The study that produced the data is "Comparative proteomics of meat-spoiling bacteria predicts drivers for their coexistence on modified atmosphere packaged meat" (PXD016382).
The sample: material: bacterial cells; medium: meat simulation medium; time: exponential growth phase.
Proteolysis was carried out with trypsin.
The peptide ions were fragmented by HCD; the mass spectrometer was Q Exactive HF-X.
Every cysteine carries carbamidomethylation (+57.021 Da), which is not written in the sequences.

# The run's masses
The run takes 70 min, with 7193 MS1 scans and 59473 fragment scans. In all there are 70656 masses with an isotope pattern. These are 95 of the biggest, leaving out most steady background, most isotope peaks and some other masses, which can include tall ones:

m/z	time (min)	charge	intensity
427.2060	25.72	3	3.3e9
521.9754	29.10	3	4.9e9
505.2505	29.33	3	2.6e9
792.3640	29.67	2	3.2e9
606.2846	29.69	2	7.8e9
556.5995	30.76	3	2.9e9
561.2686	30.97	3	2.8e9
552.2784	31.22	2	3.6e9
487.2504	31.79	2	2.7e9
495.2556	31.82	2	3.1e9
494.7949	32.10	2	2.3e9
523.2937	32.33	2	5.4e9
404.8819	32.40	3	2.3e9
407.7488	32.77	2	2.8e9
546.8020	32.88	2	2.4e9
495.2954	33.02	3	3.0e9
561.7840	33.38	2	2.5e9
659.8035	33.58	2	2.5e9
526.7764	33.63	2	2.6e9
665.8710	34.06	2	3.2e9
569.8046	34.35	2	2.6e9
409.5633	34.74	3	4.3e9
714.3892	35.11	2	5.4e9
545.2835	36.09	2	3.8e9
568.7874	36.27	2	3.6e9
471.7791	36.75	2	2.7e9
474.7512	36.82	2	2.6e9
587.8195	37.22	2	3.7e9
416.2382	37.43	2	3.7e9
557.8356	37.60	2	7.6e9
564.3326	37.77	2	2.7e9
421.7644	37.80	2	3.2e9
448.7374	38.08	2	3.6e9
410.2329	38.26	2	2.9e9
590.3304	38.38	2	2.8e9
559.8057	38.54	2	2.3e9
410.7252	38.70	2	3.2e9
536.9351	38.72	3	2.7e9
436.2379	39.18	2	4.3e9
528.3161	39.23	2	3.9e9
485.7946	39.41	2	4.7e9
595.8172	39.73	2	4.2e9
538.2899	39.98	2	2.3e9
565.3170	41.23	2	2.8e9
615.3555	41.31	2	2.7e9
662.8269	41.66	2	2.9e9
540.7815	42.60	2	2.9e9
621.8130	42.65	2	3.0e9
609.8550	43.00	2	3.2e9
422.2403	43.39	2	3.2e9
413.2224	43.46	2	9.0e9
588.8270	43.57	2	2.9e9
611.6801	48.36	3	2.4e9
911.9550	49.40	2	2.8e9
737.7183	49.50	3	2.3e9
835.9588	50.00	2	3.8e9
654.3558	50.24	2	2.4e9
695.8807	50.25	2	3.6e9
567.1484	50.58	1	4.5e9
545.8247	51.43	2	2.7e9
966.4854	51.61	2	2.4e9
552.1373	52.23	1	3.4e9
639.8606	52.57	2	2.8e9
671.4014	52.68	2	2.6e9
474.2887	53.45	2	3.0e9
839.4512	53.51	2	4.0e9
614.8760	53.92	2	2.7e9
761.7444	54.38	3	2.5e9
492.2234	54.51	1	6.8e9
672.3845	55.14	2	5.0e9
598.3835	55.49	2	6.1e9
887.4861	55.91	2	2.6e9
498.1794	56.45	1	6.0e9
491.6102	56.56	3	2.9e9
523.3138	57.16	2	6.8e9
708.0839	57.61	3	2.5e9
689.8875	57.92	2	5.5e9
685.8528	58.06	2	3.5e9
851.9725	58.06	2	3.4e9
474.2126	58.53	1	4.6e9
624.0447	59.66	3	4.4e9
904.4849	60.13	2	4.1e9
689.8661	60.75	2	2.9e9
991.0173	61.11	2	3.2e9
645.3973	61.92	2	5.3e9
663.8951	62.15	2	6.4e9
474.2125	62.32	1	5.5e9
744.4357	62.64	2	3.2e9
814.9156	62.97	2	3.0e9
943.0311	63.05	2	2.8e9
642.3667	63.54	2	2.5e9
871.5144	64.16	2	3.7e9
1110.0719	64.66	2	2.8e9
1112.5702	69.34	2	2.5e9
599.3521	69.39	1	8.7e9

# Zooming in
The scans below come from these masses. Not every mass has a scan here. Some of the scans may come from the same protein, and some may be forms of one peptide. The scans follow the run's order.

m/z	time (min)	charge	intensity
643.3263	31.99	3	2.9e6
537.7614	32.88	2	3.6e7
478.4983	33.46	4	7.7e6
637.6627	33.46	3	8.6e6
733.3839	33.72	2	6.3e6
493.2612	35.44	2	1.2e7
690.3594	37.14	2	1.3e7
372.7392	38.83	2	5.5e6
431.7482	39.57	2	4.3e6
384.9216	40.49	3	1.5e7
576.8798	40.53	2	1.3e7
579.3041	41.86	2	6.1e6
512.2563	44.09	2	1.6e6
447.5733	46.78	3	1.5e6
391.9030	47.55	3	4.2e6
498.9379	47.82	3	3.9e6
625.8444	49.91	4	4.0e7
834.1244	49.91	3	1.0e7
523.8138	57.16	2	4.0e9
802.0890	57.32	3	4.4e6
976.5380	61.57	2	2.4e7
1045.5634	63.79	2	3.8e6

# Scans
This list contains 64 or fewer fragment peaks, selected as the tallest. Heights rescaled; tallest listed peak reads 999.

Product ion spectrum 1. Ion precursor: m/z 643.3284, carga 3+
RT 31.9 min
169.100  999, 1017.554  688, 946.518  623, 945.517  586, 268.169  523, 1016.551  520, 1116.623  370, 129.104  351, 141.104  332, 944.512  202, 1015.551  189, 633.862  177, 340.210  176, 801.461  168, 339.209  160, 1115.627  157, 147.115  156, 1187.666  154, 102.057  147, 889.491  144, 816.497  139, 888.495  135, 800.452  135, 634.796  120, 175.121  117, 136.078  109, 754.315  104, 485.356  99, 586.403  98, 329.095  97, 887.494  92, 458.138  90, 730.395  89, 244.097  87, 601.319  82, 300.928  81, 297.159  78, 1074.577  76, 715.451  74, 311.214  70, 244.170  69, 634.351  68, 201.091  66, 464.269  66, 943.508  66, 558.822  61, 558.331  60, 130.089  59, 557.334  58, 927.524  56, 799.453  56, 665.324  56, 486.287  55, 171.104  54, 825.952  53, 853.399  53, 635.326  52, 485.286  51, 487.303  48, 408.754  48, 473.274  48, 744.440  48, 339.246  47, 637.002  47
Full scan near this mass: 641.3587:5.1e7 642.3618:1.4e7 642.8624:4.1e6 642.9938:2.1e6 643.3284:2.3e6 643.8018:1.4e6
Matches:
1. M(ox)EGKYEVEETETPLKK with an M+1 precursor (probable, 90%)
Source protein: Formamidopyrimidine-DNA glycosylase (mutM, A0A7Z8CY35)
Fragment ions: [(102.06, "imm(E)"), (129.10, "y1-H2O+"), (130.09, "y1-NH3+"), (136.08, "imm(Y)"), (147.12, "y1+"), (408.75, "y7++"), (464.27, "y8-H2O++"), (473.27, "y8++"), (485.36, "y4+"), (586.40, "y5+"), (637.00, "parent-H2O+++"), (715.45, "y6+"), (754.32, "b6+"), (799.45, "y7-NH3+"), (800.45, "y7-NH3+ iso1"), (816.50, "y7+"), (825.95, "y14++"), (853.40, "b7+"), (927.52, "y8-H2O+"), (945.52, "y8+"), (946.52, "y8+ iso1"), (1074.58, "y9+")]

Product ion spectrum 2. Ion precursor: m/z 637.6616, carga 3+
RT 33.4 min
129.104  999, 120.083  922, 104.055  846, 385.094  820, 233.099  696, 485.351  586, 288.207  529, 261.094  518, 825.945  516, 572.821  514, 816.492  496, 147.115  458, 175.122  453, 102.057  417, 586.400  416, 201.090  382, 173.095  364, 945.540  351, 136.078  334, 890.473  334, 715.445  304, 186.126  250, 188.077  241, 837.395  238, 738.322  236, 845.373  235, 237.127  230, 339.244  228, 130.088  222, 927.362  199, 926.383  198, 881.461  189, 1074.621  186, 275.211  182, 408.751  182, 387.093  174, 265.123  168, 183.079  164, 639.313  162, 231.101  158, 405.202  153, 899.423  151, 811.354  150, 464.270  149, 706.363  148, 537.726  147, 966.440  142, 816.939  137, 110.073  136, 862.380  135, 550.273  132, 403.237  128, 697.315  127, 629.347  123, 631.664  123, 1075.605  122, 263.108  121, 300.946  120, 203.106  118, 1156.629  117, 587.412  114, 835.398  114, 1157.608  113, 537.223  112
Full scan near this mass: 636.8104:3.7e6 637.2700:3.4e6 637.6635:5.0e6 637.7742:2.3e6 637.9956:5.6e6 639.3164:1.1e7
Matches:
1. MEGKYEVEETETPLKK (confident, 99%)
Source protein: Formamidopyrimidine-DNA glycosylase (mutM, A0A7Z8CY35)
Fragment ions: [(102.06, "imm(E)"), (104.06, "imm(M)"), (129.10, "y1-H2O+"), (130.09, "y1-NH3+"), (136.08, "imm(Y)"), (147.12, "y1+"), (186.13, "GK internal"), (203.11, "ET-CO internal"), (231.10, "ET internal"), (233.10, "a2+"), (261.09, "b2+"), (275.21, "y2+"), (339.24, "PLK internal"), (408.75, "y7++"), (464.27, "y8-H2O++"), (485.35, "y4+"), (586.40, "y5+"), (631.66, "parent-H2O+++"), (715.45, "y6+"), (738.32, "b6+"), (816.49, "y7+"), (816.94, "y14-H2O++"), (825.95, "y14++"), (837.40, "b7+"), (881.46, "y15-H2O++"), (890.47, "y15++"), (945.54, "y8+"), (966.44, "b8+"), (1156.63, "y10-NH3+")]
Further peaks fit a co-eluting peptide: EAFDNM(ox)M(ox)DIR, charge 2, m/z 637.27; its peaks: y1+ 175.12, b2+ 201.09, y2+ 288.21, y3+ 403.24, y4+ 550.27, y5+ 697.32, y6+ 811.35, y7+ 926.38

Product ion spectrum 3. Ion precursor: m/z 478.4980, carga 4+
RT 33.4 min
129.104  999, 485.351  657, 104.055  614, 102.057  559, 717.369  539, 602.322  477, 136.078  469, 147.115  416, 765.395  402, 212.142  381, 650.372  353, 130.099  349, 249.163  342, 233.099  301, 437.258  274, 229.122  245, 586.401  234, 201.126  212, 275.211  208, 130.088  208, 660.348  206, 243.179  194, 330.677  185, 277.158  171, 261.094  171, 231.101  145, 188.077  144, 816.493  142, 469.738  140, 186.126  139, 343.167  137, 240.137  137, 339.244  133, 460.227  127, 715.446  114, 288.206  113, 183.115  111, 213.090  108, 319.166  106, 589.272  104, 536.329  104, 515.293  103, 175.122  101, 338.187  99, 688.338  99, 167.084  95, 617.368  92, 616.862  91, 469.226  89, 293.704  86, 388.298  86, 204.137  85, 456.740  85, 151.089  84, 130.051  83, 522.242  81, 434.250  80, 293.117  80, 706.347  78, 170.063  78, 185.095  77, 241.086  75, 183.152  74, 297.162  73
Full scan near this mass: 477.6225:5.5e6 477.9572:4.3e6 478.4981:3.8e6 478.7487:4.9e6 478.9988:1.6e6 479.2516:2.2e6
The same neutral mass as scan 2, at another charge and at about the same time. The peaks in common include that scan's b2+, y1+, y2+, y4+, y5+, y6+ and y7+.
Matches:
1. MEGKYEVEETETPLKK (confident, 99%)
Source protein: Formamidopyrimidine-DNA glycosylase (mutM, A0A7Z8CY35)
Fragment ions: [(102.06, "imm(E)"), (104.06, "imm(M)"), (129.10, "y1-H2O+"), (130.09, "y1-NH3+"), (136.08, "imm(Y)"), (147.12, "y1+"), (233.10, "a2+"), (243.18, "y4++"), (261.09, "b2+"), (275.21, "y2+"), (293.70, "y5++"), (339.24, "PLK internal"), (388.30, "y3+"), (485.35, "y4+"), (586.40, "y5+"), (715.45, "y6+"), (816.49, "y7+")]

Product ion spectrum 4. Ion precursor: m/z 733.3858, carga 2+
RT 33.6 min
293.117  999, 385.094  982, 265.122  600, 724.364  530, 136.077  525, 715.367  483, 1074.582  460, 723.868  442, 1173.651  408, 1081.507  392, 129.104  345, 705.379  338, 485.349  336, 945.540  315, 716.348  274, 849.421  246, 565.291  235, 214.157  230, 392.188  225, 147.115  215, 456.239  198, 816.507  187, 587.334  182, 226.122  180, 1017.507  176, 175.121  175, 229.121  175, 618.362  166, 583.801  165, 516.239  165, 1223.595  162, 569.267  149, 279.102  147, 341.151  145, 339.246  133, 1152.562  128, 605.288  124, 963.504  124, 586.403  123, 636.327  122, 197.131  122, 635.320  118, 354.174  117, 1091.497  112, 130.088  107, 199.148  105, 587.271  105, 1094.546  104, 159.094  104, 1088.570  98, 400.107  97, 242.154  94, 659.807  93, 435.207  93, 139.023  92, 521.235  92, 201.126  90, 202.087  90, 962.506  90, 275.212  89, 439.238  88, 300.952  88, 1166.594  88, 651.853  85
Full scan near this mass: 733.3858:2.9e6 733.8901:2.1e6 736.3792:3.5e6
Compared with scan 3, this peptide measures about 445.21 Da lighter. The peaks in common include scan 3's y1+, y2+, y4+ and y5+.
Matches:
1. YEVEETETPLKK (confident, 99%)
Source protein: Formamidopyrimidine-DNA glycosylase (mutM, A0A7Z8CY35)
Fragment ions: [(129.10, "y1-H2O+"), (130.09, "y1-NH3+"), (136.08, "imm(Y)"), (147.12, "y1+"), (265.12, "a2+"), (275.21, "y2+"), (293.12, "b2+"), (339.25, "PLK internal"), (392.19, "b3+"), (485.35, "y4+"), (521.24, "b4+"), (586.40, "y5+"), (587.33, "y10++"), (651.85, "y11++"), (945.54, "y8+"), (1074.58, "y9+"), (1173.65, "y10+")]

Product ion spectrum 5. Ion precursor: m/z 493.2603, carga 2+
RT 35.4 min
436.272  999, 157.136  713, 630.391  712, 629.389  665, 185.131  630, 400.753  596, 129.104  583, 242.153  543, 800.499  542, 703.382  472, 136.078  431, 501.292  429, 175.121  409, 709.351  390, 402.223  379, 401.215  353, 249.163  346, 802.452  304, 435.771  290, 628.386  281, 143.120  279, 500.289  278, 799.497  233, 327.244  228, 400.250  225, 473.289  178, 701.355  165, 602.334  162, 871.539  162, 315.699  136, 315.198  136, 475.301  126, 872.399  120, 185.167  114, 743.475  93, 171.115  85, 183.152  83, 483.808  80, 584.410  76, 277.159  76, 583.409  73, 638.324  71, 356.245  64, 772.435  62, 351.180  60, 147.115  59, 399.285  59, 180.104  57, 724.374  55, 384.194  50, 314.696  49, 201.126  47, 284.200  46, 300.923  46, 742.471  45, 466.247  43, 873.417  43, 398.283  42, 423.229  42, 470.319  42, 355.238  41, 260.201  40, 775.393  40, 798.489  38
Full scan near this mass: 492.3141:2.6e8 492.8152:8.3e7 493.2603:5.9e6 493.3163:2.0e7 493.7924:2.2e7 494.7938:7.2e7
Matches:
1. LYASQFEK (probable, 90%)
Source protein: Sugar ABC transporter ATP-binding protein (CKN69_07085, A0A7Z8G4X4)
Fragment ions: [(129.10, "y1-H2O+"), (136.08, "imm(Y)"), (147.12, "y1+"), (249.16, "a2+"), (277.16, "b2+"), (423.23, "y3+"), (638.32, "y5+"), (709.35, "y6+")]
Further peaks fit a co-eluting peptide: LAGIKVPER, charge 2, m/z 491.81; its peaks: y1+ 175.12, b2+ 185.13, b3+ 242.15, b4+ 355.24, y4+ 500.29, y5+ 628.39, y7+ 798.49

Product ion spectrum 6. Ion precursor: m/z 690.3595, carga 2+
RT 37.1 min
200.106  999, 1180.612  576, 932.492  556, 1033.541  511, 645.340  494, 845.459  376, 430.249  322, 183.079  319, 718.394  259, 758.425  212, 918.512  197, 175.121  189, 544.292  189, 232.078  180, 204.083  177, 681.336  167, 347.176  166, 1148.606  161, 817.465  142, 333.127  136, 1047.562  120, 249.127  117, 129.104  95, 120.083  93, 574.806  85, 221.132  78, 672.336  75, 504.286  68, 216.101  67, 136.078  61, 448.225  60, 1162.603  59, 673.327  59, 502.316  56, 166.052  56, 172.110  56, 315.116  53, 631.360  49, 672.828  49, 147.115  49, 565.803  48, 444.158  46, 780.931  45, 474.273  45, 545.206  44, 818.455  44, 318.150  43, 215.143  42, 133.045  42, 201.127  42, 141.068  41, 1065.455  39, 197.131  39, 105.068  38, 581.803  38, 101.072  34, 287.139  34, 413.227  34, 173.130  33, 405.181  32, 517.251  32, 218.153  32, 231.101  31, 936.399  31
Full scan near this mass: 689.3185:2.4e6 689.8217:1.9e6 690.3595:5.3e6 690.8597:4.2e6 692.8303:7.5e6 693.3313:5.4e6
Matches:
1. AQFTSSITNPSAR (confident, 99%)
Source protein: Sugar ABC transporter ATP-binding protein (CKN69_07085, A0A7Z8G4X4)
Fragment ions: [(101.07, "imm(Q)"), (120.08, "imm(F)"), (172.11, "a2+"), (173.13, "SI-CO internal"), (175.12, "y1+"), (183.08, "b2-NH3+"), (197.13, "IT-H2O internal"), (200.11, "b2+"), (201.13, "SI internal"), (215.14, "IT internal"), (216.10, "TN internal"), (221.13, "FT-CO internal"), (249.13, "FT internal"), (347.18, "b3+"), (430.25, "y4+"), (448.23, "b4+"), (517.25, "b5-H2O+"), (544.29, "y5+"), (581.80, "y11-H2O++"), (645.34, "y6+"), (758.43, "y7+"), (845.46, "y8+"), (932.49, "y9+"), (1033.54, "y10+"), (1162.60, "y11-H2O+"), (1180.61, "y11+")]

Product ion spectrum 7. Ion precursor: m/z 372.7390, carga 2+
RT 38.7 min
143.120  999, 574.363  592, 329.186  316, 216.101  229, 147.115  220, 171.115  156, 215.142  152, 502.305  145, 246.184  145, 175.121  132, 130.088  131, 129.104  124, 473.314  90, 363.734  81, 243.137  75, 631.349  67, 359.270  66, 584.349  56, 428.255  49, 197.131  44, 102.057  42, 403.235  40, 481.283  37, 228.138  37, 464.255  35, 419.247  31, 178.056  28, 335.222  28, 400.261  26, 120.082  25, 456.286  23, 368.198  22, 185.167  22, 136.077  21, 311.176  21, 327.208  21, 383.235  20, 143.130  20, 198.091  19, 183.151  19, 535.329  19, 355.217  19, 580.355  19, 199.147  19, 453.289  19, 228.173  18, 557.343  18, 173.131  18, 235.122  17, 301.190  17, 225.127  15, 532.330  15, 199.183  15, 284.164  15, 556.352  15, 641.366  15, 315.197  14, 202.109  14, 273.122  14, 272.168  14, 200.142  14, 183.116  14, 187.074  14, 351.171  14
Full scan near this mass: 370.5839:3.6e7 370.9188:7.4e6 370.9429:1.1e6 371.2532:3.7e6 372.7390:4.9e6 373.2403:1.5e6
Matches:
1. GLTNLVK (probable, 90%)
Source protein: Formamidopyrimidine-DNA glycosylase (mutM, A0A7Z8CY35)
Fragment ions: [(129.10, "y1-H2O+"), (130.09, "y1-NH3+"), (143.12, "a2+"), (147.12, "y1+"), (171.12, "b2+"), (197.13, "LT-H2O internal"), (198.09, "TN-H2O internal"), (200.14, "NL-CO internal"), (215.14, "LT internal"), (216.10, "TN internal"), (228.14, "NL internal"), (228.17, "y2-H2O+"), (246.18, "y2+"), (311.18, "LTN-H2O internal"), (327.21, "NLV internal"), (329.19, "LTN internal"), (335.22, "y6-H2O++"), (359.27, "y3+"), (363.73, "parent-H2O++"), (368.20, "b4-H2O+"), (428.26, "TNLV internal"), (456.29, "y4-NH3+"), (473.31, "y4+"), (481.28, "b5-H2O+"), (556.35, "y5-H2O+"), (574.36, "y5+"), (580.36, "b6-H2O+")]

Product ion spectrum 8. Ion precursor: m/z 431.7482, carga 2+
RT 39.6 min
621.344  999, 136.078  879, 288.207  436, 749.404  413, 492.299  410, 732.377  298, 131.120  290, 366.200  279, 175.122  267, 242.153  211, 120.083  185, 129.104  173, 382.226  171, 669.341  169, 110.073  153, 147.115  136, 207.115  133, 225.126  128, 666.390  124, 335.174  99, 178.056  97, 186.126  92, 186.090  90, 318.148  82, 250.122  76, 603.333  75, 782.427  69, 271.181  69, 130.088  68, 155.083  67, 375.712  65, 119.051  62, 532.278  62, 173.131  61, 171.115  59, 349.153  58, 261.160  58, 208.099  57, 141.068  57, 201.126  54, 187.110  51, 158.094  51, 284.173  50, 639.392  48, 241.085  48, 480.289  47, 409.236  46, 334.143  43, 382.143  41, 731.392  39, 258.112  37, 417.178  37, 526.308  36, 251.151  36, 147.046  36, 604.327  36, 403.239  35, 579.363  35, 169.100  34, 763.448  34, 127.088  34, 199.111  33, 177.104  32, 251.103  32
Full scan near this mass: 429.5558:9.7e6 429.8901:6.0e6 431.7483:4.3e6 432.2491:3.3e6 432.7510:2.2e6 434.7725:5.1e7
Matches:
1. IQEGFLR (confident, 99%)
Source protein: Sugar ABC transporter ATP-binding protein (CKN69_07085, A0A7Z8G4X4)
Fragment ions: [(120.08, "imm(F)"), (158.09, "y1-NH3+"), (175.12, "y1+"), (225.13, "b2-NH3+"), (242.15, "b2+"), (258.11, "QE internal"), (271.18, "y2-NH3+"), (288.21, "y2+"), (334.14, "EGF internal"), (366.20, "y6-H2O++"), (492.30, "y4+"), (603.33, "y5-H2O+"), (621.34, "y5+"), (731.39, "y6-H2O+"), (732.38, "y6-NH3+"), (749.40, "y6+")]

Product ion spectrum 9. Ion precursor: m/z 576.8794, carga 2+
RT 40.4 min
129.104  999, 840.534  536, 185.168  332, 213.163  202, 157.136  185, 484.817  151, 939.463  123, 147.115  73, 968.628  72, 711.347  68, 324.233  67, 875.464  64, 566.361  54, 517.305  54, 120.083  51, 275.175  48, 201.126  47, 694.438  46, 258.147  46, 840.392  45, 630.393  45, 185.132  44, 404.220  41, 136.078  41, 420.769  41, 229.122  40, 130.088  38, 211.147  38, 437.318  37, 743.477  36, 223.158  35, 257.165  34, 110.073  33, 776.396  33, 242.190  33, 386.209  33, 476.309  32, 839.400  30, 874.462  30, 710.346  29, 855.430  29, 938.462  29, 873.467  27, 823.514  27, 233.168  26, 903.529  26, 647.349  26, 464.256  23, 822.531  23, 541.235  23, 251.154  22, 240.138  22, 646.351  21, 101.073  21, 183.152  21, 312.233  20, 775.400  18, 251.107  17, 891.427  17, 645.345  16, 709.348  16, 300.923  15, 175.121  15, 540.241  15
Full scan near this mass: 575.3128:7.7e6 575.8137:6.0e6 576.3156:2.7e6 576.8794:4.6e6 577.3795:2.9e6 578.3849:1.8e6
Matches:
1. AIKPLLLEQK (confident, 99%)
Source protein: Formamidopyrimidine-DNA glycosylase (mutM, A0A7Z8CY35)
Fragment ions: [(101.07, "imm(Q)"), (129.10, "y1-H2O+"), (130.09, "y1-NH3+"), (147.12, "y1+"), (157.14, "a2+"), (185.13, "b2+"), (257.17, "y2-H2O+"), (258.15, "y2-NH3+"), (275.18, "y2+"), (324.23, "PLL internal"), (386.21, "y3-H2O+"), (404.22, "y3+"), (420.77, "y7++"), (437.32, "PLLL internal"), (476.31, "y8-NH3++"), (484.82, "y8++"), (517.31, "y4+"), (566.36, "PLLLE internal"), (630.39, "y5+"), (743.48, "y6+"), (840.53, "y7+"), (968.63, "y8+")]

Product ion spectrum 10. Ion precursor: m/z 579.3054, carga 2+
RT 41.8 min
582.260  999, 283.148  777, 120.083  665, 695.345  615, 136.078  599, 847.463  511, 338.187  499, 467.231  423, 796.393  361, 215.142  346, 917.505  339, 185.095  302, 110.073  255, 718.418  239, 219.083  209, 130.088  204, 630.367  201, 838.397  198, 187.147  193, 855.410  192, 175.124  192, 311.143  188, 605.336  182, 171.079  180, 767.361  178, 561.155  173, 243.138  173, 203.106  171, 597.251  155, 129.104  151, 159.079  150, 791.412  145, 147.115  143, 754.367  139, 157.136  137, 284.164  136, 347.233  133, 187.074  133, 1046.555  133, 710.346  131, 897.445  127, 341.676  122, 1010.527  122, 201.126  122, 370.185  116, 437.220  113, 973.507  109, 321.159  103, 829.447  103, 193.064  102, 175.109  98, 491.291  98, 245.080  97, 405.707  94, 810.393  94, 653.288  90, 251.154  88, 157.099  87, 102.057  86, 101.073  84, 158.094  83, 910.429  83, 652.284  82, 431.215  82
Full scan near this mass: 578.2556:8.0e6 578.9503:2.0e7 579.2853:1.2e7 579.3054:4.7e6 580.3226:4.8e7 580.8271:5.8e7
Matches:
1. FYELNSGSIK (confident, 99%)
Source protein: Sugar ABC transporter ATP-binding protein (CKN69_07085, A0A7Z8G4X4)
Fragment ions: [(102.06, "imm(E)"), (120.08, "imm(F)"), (129.10, "y1-H2O+"), (130.09, "y1-NH3+"), (136.08, "imm(Y)"), (147.12, "y1+"), (283.15, "a2+"), (311.14, "b2+"), (347.23, "y3+"), (491.29, "y5+"), (605.34, "y6+"), (718.42, "y7+"), (829.45, "y8-H2O+"), (847.46, "y8+"), (1010.53, "y9+")]
Further peaks fit a co-eluting peptide: GELHCIGATTLDEYR, charge 3, m/z 578.95; its peaks: b2+ 187.07, y2+ 338.19, b4+ 437.22, y3+ 467.23, y4+ 582.26, b5+ 597.25, y5+ 695.35, b7+ 767.36, y6+ 796.39, b8+ 838.40, y7+ 897.45

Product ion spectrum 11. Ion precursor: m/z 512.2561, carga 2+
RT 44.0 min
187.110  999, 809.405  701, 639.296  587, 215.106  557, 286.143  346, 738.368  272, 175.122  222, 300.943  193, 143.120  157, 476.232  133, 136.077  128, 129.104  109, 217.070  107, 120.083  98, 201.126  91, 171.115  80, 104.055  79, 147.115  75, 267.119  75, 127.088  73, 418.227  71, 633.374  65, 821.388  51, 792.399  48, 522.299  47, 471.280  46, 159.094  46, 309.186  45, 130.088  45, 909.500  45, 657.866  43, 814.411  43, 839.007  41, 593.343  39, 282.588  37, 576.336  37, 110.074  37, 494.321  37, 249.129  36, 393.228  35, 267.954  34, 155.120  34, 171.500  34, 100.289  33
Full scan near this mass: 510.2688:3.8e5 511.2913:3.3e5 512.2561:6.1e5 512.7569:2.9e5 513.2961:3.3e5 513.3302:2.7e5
Matches:
1. DVAVYWDR (confident, 99%)
Source protein: Formamidopyrimidine-DNA glycosylase (mutM, A0A7Z8CY35)
Fragment ions: [(136.08, "imm(Y)"), (143.12, "VA-CO internal"), (159.09, "imm(W)"), (171.12, "VA internal"), (175.12, "y1+"), (187.11, "a2+"), (215.11, "b2+"), (286.14, "b3+"), (476.23, "y3+"), (639.30, "y4+"), (738.37, "y5+"), (809.41, "y6+")]

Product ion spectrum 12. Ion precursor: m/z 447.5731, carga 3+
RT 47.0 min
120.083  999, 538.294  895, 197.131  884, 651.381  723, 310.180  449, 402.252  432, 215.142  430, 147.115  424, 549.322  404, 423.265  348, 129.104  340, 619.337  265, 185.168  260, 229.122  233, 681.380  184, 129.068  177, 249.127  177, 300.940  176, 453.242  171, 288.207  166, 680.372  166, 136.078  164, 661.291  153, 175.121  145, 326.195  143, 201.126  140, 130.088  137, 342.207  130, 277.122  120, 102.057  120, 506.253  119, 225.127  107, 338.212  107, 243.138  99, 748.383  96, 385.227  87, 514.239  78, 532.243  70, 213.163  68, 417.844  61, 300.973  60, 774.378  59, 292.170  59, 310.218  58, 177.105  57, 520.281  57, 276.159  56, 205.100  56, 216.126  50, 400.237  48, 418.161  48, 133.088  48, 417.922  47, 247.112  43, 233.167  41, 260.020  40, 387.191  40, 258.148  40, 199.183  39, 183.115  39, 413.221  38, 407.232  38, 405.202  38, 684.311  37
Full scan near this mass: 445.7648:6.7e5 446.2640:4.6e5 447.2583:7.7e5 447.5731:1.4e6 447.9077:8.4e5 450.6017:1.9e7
Matches: no confident match

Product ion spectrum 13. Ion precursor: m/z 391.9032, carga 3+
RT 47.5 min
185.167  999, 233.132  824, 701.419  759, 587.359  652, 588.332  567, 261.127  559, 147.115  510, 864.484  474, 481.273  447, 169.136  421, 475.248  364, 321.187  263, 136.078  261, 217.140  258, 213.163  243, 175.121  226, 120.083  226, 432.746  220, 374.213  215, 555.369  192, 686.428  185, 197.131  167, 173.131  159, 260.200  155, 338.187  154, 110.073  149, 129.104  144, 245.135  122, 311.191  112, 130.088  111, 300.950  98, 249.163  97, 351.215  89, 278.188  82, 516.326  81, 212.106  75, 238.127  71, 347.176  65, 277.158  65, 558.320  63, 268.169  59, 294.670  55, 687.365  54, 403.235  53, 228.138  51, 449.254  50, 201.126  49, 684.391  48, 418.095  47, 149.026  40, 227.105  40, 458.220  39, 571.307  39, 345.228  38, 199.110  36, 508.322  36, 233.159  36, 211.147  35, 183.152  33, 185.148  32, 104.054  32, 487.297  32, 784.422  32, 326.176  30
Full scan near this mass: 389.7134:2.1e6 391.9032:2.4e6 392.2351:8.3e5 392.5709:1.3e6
Matches:
1. VLPYLLHYR (confident, 99%)
Source protein: Sugar ABC transporter ATP-binding protein (CKN69_07085, A0A7Z8G4X4)
Fragment ions: [(110.07, "imm(H)"), (136.08, "imm(Y)"), (175.12, "y1+"), (183.15, "LP-CO internal"), (185.17, "a2+"), (211.15, "LP internal"), (213.16, "b2+"), (233.13, "PY-CO internal"), (238.13, "y3++"), (249.16, "YL-CO internal"), (261.13, "PY internal"), (277.16, "YL internal"), (294.67, "y4++"), (321.19, "y7+++"), (338.19, "y2+"), (351.22, "y5++"), (374.21, "LPY internal"), (432.75, "y6++"), (458.22, "y3-NH3+"), (475.25, "y3+"), (481.27, "y7++"), (487.30, "LPYL internal"), (571.31, "y4-NH3+"), (588.33, "y4+"), (684.39, "y5-NH3+"), (701.42, "y5+"), (864.48, "y6+")]

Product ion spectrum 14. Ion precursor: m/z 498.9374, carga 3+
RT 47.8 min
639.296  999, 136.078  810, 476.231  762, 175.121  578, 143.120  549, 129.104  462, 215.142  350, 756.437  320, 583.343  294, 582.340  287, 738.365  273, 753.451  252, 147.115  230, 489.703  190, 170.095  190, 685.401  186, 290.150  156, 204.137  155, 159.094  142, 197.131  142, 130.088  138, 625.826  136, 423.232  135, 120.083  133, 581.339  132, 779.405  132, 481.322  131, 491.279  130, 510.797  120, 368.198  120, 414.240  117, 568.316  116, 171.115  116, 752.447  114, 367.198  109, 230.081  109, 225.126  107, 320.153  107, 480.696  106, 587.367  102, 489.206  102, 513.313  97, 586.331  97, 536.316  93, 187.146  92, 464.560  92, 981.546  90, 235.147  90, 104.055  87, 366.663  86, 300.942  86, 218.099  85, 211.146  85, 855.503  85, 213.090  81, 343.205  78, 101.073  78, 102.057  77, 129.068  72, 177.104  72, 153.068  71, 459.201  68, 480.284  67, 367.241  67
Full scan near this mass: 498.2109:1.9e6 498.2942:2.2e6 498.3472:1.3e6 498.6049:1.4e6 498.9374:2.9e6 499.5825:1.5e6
Matches:
1. GATIKDVAVYWDR with an M+1 precursor (confident, 99%)
Source protein: Formamidopyrimidine-DNA glycosylase (mutM, A0A7Z8CY35)
Fragment ions: [(101.07, "a2+"), (129.07, "b2+"), (136.08, "imm(Y)"), (143.12, "VA-CO internal"), (159.09, "imm(W)"), (171.12, "VA internal"), (175.12, "y1+"), (187.15, "TI-CO internal"), (197.13, "TI-H2O internal"), (215.14, "TI internal"), (290.15, "y2+"), (320.15, "y4++"), (343.21, "b4+"), (414.24, "KDVA internal"), (459.20, "y3-NH3+"), (476.23, "y3+"), (568.32, "b6-H2O+"), (586.33, "b6+"), (639.30, "y4+"), (685.40, "b7+"), (738.37, "y5+"), (756.44, "b8+"), (855.50, "b9+")]

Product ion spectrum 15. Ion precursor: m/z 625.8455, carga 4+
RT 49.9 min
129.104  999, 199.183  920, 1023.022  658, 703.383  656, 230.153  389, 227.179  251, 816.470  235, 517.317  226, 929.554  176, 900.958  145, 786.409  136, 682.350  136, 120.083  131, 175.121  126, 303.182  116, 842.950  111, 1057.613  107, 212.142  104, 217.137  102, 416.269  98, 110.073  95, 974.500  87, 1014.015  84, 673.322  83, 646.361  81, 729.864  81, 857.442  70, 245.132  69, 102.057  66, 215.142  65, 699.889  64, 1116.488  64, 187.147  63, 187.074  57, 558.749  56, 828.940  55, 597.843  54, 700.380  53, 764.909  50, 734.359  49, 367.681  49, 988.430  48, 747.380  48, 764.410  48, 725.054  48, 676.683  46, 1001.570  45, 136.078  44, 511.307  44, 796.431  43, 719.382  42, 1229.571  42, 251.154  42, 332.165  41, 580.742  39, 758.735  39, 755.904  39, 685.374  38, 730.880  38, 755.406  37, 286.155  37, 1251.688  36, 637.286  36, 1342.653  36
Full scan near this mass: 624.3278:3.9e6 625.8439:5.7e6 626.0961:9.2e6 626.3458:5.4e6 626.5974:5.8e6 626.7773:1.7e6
Matches:
1. IITKPFSGEEFGHQLIGETIQR (confident, 99%)
Source protein: Formamidopyrimidine-DNA glycosylase (mutM, A0A7Z8CY35)
Fragment ions: [(102.06, "imm(E)"), (110.07, "imm(H)"), (120.08, "imm(F)"), (175.12, "y1+"), (187.07, "GE internal"), (187.15, "IT-CO internal"), (199.18, "a2+"), (212.14, "TK-H2O internal"), (215.14, "IT internal"), (217.14, "PF-CO internal"), (227.18, "b2+"), (230.15, "TK internal"), (245.13, "PF internal"), (286.16, "y2-NH3+"), (303.18, "y2+"), (332.17, "PFS internal"), (416.27, "y3+"), (517.32, "y4+"), (597.84, "y10++"), (646.36, "y5+"), (682.35, "y18+++"), (685.37, "y6-H2O+"), (699.89, "y12++"), (703.38, "y6+"), (725.05, "y19+++"), (755.41, "y13-H2O++"), (755.90, "y13-NH3++"), (758.74, "y20+++"), (764.41, "y13++"), (764.91, "y13++ iso1"), (786.41, "b14++"), (796.43, "y21+++"), (816.47, "y7+"), (828.94, "y14++"), (842.95, "b15++"), (857.44, "y15++"), (900.96, "y16++"), (929.55, "y8+"), (974.50, "y17++"), (1014.02, "y18-H2O++"), (1023.02, "y18++"), (1057.61, "y9+"), (1251.69, "y11+")]

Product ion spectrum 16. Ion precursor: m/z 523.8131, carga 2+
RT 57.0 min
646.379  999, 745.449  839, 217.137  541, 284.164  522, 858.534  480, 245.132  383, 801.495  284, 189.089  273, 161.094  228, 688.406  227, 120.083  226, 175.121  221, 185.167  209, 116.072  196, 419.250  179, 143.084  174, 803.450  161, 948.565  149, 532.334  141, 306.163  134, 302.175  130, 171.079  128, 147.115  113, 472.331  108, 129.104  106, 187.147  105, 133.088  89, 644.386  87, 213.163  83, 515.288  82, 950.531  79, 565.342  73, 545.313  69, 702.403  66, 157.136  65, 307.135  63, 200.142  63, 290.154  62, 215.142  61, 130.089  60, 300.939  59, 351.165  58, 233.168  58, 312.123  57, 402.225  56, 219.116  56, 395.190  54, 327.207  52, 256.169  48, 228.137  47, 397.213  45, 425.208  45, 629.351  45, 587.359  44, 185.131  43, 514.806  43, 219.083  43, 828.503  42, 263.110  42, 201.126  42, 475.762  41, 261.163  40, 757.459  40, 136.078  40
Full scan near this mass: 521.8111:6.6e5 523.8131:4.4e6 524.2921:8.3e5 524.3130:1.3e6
Matches:
1. STLVNLLMR (confident, 99%)
Source protein: Sugar ABC transporter ATP-binding protein (CKN69_07085, A0A7Z8G4X4)
Fragment ions: [(161.09, "a2+"), (171.08, "b2-H2O+"), (175.12, "y1+"), (185.17, "LV-CO internal"), (187.15, "TL-CO internal"), (189.09, "b2+"), (200.14, "NL-CO internal"), (213.16, "LV internal"), (215.14, "TL internal"), (228.14, "NL internal"), (284.16, "b3-H2O+"), (302.18, "b3+"), (306.16, "y2+"), (327.21, "LVN internal"), (402.23, "y3-NH3+"), (419.25, "y3+"), (514.81, "parent-H2O++"), (515.29, "b5+"), (532.33, "y4+"), (629.35, "y5-NH3+"), (646.38, "y5+"), (745.45, "y6+"), (858.53, "y7+")]
Further peaks fit a co-eluting peptide: PFITDILAR, charge 2, m/z 523.31; its peaks: b2+ 245.13, y4+ 472.33, y5+ 587.36, y6+ 688.41, y7+ 801.50, y8+ 948.57

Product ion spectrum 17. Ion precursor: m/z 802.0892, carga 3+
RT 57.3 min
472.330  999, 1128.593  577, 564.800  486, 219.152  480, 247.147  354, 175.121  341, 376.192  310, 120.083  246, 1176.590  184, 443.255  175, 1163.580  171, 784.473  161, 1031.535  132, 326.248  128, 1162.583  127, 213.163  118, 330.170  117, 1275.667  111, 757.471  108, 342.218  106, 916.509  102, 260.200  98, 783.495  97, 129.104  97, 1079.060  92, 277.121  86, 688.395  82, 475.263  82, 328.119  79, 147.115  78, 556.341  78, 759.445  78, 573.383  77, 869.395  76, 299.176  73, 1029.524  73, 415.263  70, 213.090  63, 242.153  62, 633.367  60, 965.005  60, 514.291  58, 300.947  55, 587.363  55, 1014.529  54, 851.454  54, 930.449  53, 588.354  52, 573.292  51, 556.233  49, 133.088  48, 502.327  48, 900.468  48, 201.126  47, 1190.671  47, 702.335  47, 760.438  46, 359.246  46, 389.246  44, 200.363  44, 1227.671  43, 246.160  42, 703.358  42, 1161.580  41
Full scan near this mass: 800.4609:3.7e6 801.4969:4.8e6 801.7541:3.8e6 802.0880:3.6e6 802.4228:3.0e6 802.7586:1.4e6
Matches:
1. VFEVLDSKEEVPDDLDALELK with an M+1 precursor (confident, 99%)
Source protein: Sugar ABC transporter ATP-binding protein (CKN69_07085, A0A7Z8G4X4)
Fragment ions: [(120.08, "imm(F)"), (129.10, "y1-H2O+"), (147.12, "y1+"), (213.09, "PD internal"), (213.16, "VL internal"), (219.15, "a2+"), (247.15, "b2+"), (260.20, "y2+"), (277.12, "FE internal"), (328.12, "PDD internal"), (376.19, "b3+"), (389.25, "y3+"), (475.26, "b4+"), (502.33, "y4+"), (556.23, "PDDLD internal"), (556.34, "y5-NH3+"), (564.80, "y10++"), (588.35, "b5+"), (688.40, "y6+"), (916.51, "y8+"), (965.01, "y17++"), (1014.53, "y18++"), (1029.52, "b9-H2O+"), (1031.54, "y9+"), (1079.06, "y19++"), (1128.59, "y10+"), (1176.59, "b10+"), (1227.67, "y11+"), (1275.67, "b11+")]

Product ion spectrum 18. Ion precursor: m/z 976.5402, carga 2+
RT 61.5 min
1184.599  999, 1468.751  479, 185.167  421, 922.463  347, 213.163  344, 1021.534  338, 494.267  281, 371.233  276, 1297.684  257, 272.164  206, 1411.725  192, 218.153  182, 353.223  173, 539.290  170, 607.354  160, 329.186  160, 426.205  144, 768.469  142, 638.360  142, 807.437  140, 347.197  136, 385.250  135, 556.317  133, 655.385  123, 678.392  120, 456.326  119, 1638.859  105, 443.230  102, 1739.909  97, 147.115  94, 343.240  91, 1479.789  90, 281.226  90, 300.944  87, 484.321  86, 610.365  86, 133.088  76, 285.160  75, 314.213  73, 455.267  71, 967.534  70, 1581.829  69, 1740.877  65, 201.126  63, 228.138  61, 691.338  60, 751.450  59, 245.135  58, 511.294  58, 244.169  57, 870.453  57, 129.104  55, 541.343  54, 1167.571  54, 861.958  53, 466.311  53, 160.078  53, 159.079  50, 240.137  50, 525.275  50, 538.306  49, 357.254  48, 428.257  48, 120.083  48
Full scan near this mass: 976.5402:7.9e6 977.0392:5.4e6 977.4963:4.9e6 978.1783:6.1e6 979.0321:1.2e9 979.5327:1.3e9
Matches:
1. IVTGLGNIYVDEALFEAK (confident, 99%)
Source protein: Formamidopyrimidine-DNA glycosylase (mutM, A0A7Z8CY35)
Fragment ions: [(120.08, "imm(F)"), (129.10, "y1-H2O+"), (147.12, "y1+"), (159.08, "TG internal"), (185.17, "a2+"), (201.13, "y2-NH3+"), (213.16, "b2+"), (218.15, "y2+"), (228.14, "NI internal"), (272.16, "TGL internal"), (285.16, "LGN internal"), (314.21, "b3+"), (329.19, "y3-H2O+"), (343.24, "a4+"), (347.20, "y3+"), (353.22, "b4-H2O+"), (371.23, "b4+"), (456.33, "a5+"), (466.31, "b5-H2O+"), (484.32, "b5+"), (494.27, "y4+"), (541.34, "b6+"), (607.35, "y5+"), (638.36, "b7-NH3+"), (655.39, "b7+"), (678.39, "y6+"), (751.45, "b8-NH3+"), (768.47, "b8+"), (807.44, "y7+"), (870.45, "y16++"), (922.46, "y8+"), (967.53, "parent-H2O++"), (1021.53, "y9+"), (1167.57, "y10-NH3+"), (1184.60, "y10+"), (1297.68, "y11+"), (1411.73, "y12+"), (1468.75, "y13+"), (1581.83, "y14+"), (1638.86, "y15+"), (1739.91, "y16+")]

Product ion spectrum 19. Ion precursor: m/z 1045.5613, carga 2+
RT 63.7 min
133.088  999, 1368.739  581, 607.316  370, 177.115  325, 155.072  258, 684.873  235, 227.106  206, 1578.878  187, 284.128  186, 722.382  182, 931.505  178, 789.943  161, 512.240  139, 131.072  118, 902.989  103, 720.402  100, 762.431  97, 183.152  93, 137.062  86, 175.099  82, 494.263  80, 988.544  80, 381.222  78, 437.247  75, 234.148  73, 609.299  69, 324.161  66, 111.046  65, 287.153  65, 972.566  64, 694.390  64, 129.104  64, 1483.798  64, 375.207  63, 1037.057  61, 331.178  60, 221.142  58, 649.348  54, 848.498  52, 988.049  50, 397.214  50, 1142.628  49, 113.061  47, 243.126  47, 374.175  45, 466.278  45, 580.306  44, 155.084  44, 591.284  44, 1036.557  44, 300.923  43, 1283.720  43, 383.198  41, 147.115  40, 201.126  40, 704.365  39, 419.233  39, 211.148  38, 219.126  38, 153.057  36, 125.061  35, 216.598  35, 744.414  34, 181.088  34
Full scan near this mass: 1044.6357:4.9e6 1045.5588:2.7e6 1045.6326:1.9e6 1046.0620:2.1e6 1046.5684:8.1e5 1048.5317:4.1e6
Matches:
1. DLGPEPIPEFFKLPEFSK (confident, 99%)
Source protein: Formamidopyrimidine-DNA glycosylase (mutM, A0A7Z8CY35)
Fragment ions: [(129.10, "y1-H2O+"), (147.12, "y1+"), (155.08, "GP internal"), (183.15, "PI-CO internal"), (201.13, "a2+"), (211.15, "PI internal"), (227.11, "PE internal"), (234.15, "y2+"), (284.13, "GPE internal"), (324.16, "PEP internal"), (374.18, "PEF internal"), (381.22, "y3+"), (383.20, "b4+"), (397.21, "LGPE internal"), (437.25, "PEPI internal"), (512.24, "b5+"), (591.28, "b6-H2O+"), (607.32, "y5+"), (609.30, "b6+"), (649.35, "PEFFK internal"), (684.87, "y11++"), (694.39, "a7+"), (704.37, "b7-H2O+"), (720.40, "y6+"), (722.38, "b7+"), (762.43, "PEFFKL internal"), (789.94, "y13++"), (848.50, "y7+"), (902.99, "y15++"), (931.51, "y16++"), (988.05, "y17++"), (988.54, "y17++ iso1"), (1036.56, "parent-H2O++"), (1037.06, "parent-H2O++ iso1"), (1368.74, "y11+"), (1483.80, "b13+"), (1578.88, "y13+")]

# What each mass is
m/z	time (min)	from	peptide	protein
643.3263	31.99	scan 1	M(ox)EGKYEVEETETPLKK with an M+1 precursor	mutM
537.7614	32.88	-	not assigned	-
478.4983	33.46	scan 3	MEGKYEVEETETPLKK	mutM
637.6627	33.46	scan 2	MEGKYEVEETETPLKK	mutM
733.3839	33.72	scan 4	YEVEETETPLKK	mutM
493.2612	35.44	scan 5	LYASQFEK	Sugar ABC transporter ATP-binding protein (A0A7Z8G4X4)
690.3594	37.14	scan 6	AQFTSSITNPSAR	Sugar ABC transporter ATP-binding protein (A0A7Z8G4X4)
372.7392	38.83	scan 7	GLTNLVK	mutM
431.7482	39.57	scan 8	IQEGFLR	Sugar ABC transporter ATP-binding protein (A0A7Z8G4X4)
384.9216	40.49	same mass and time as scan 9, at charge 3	AIKPLLLEQK	mutM
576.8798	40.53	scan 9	AIKPLLLEQK	mutM
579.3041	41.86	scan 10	FYELNSGSIK	Sugar ABC transporter ATP-binding protein (A0A7Z8G4X4)
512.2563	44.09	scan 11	DVAVYWDR	mutM
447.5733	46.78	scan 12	not assigned	-
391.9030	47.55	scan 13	VLPYLLHYR	Sugar ABC transporter ATP-binding protein (A0A7Z8G4X4)
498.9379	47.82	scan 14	GATIKDVAVYWDR with an M+1 precursor	mutM
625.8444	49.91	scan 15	IITKPFSGEEFGHQLIGETIQR	mutM
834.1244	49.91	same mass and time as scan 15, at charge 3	IITKPFSGEEFGHQLIGETIQR	mutM
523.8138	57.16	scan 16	STLVNLLMR	Sugar ABC transporter ATP-binding protein (A0A7Z8G4X4)
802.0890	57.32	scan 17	VFEVLDSKEEVPDDLDALELK with an M+1 precursor	Sugar ABC transporter ATP-binding protein (A0A7Z8G4X4)
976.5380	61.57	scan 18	IVTGLGNIYVDEALFEAK	mutM
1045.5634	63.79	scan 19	DLGPEPIPEFFKLPEFSK	mutM

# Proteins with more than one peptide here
- Scans 1, 2, 3, 4, 7, 9, 11, 14, 15, 18 and 19: 9 peptides of Formamidopyrimidine-DNA glycosylase (mutM, A0A7Z8CY35). These scans cover residues 13-54, 77-92, 133-150 and 158-185 of its 286 residues.
- Scans 5, 6, 8, 10, 13, 16 and 17: 7 peptides of Sugar ABC transporter ATP-binding protein (CKN69_07085, A0A7Z8G4X4). These scans cover residues 13-21, 243-255, 319-339, 385-403, 520-526 and 576-583 of its 583 residues.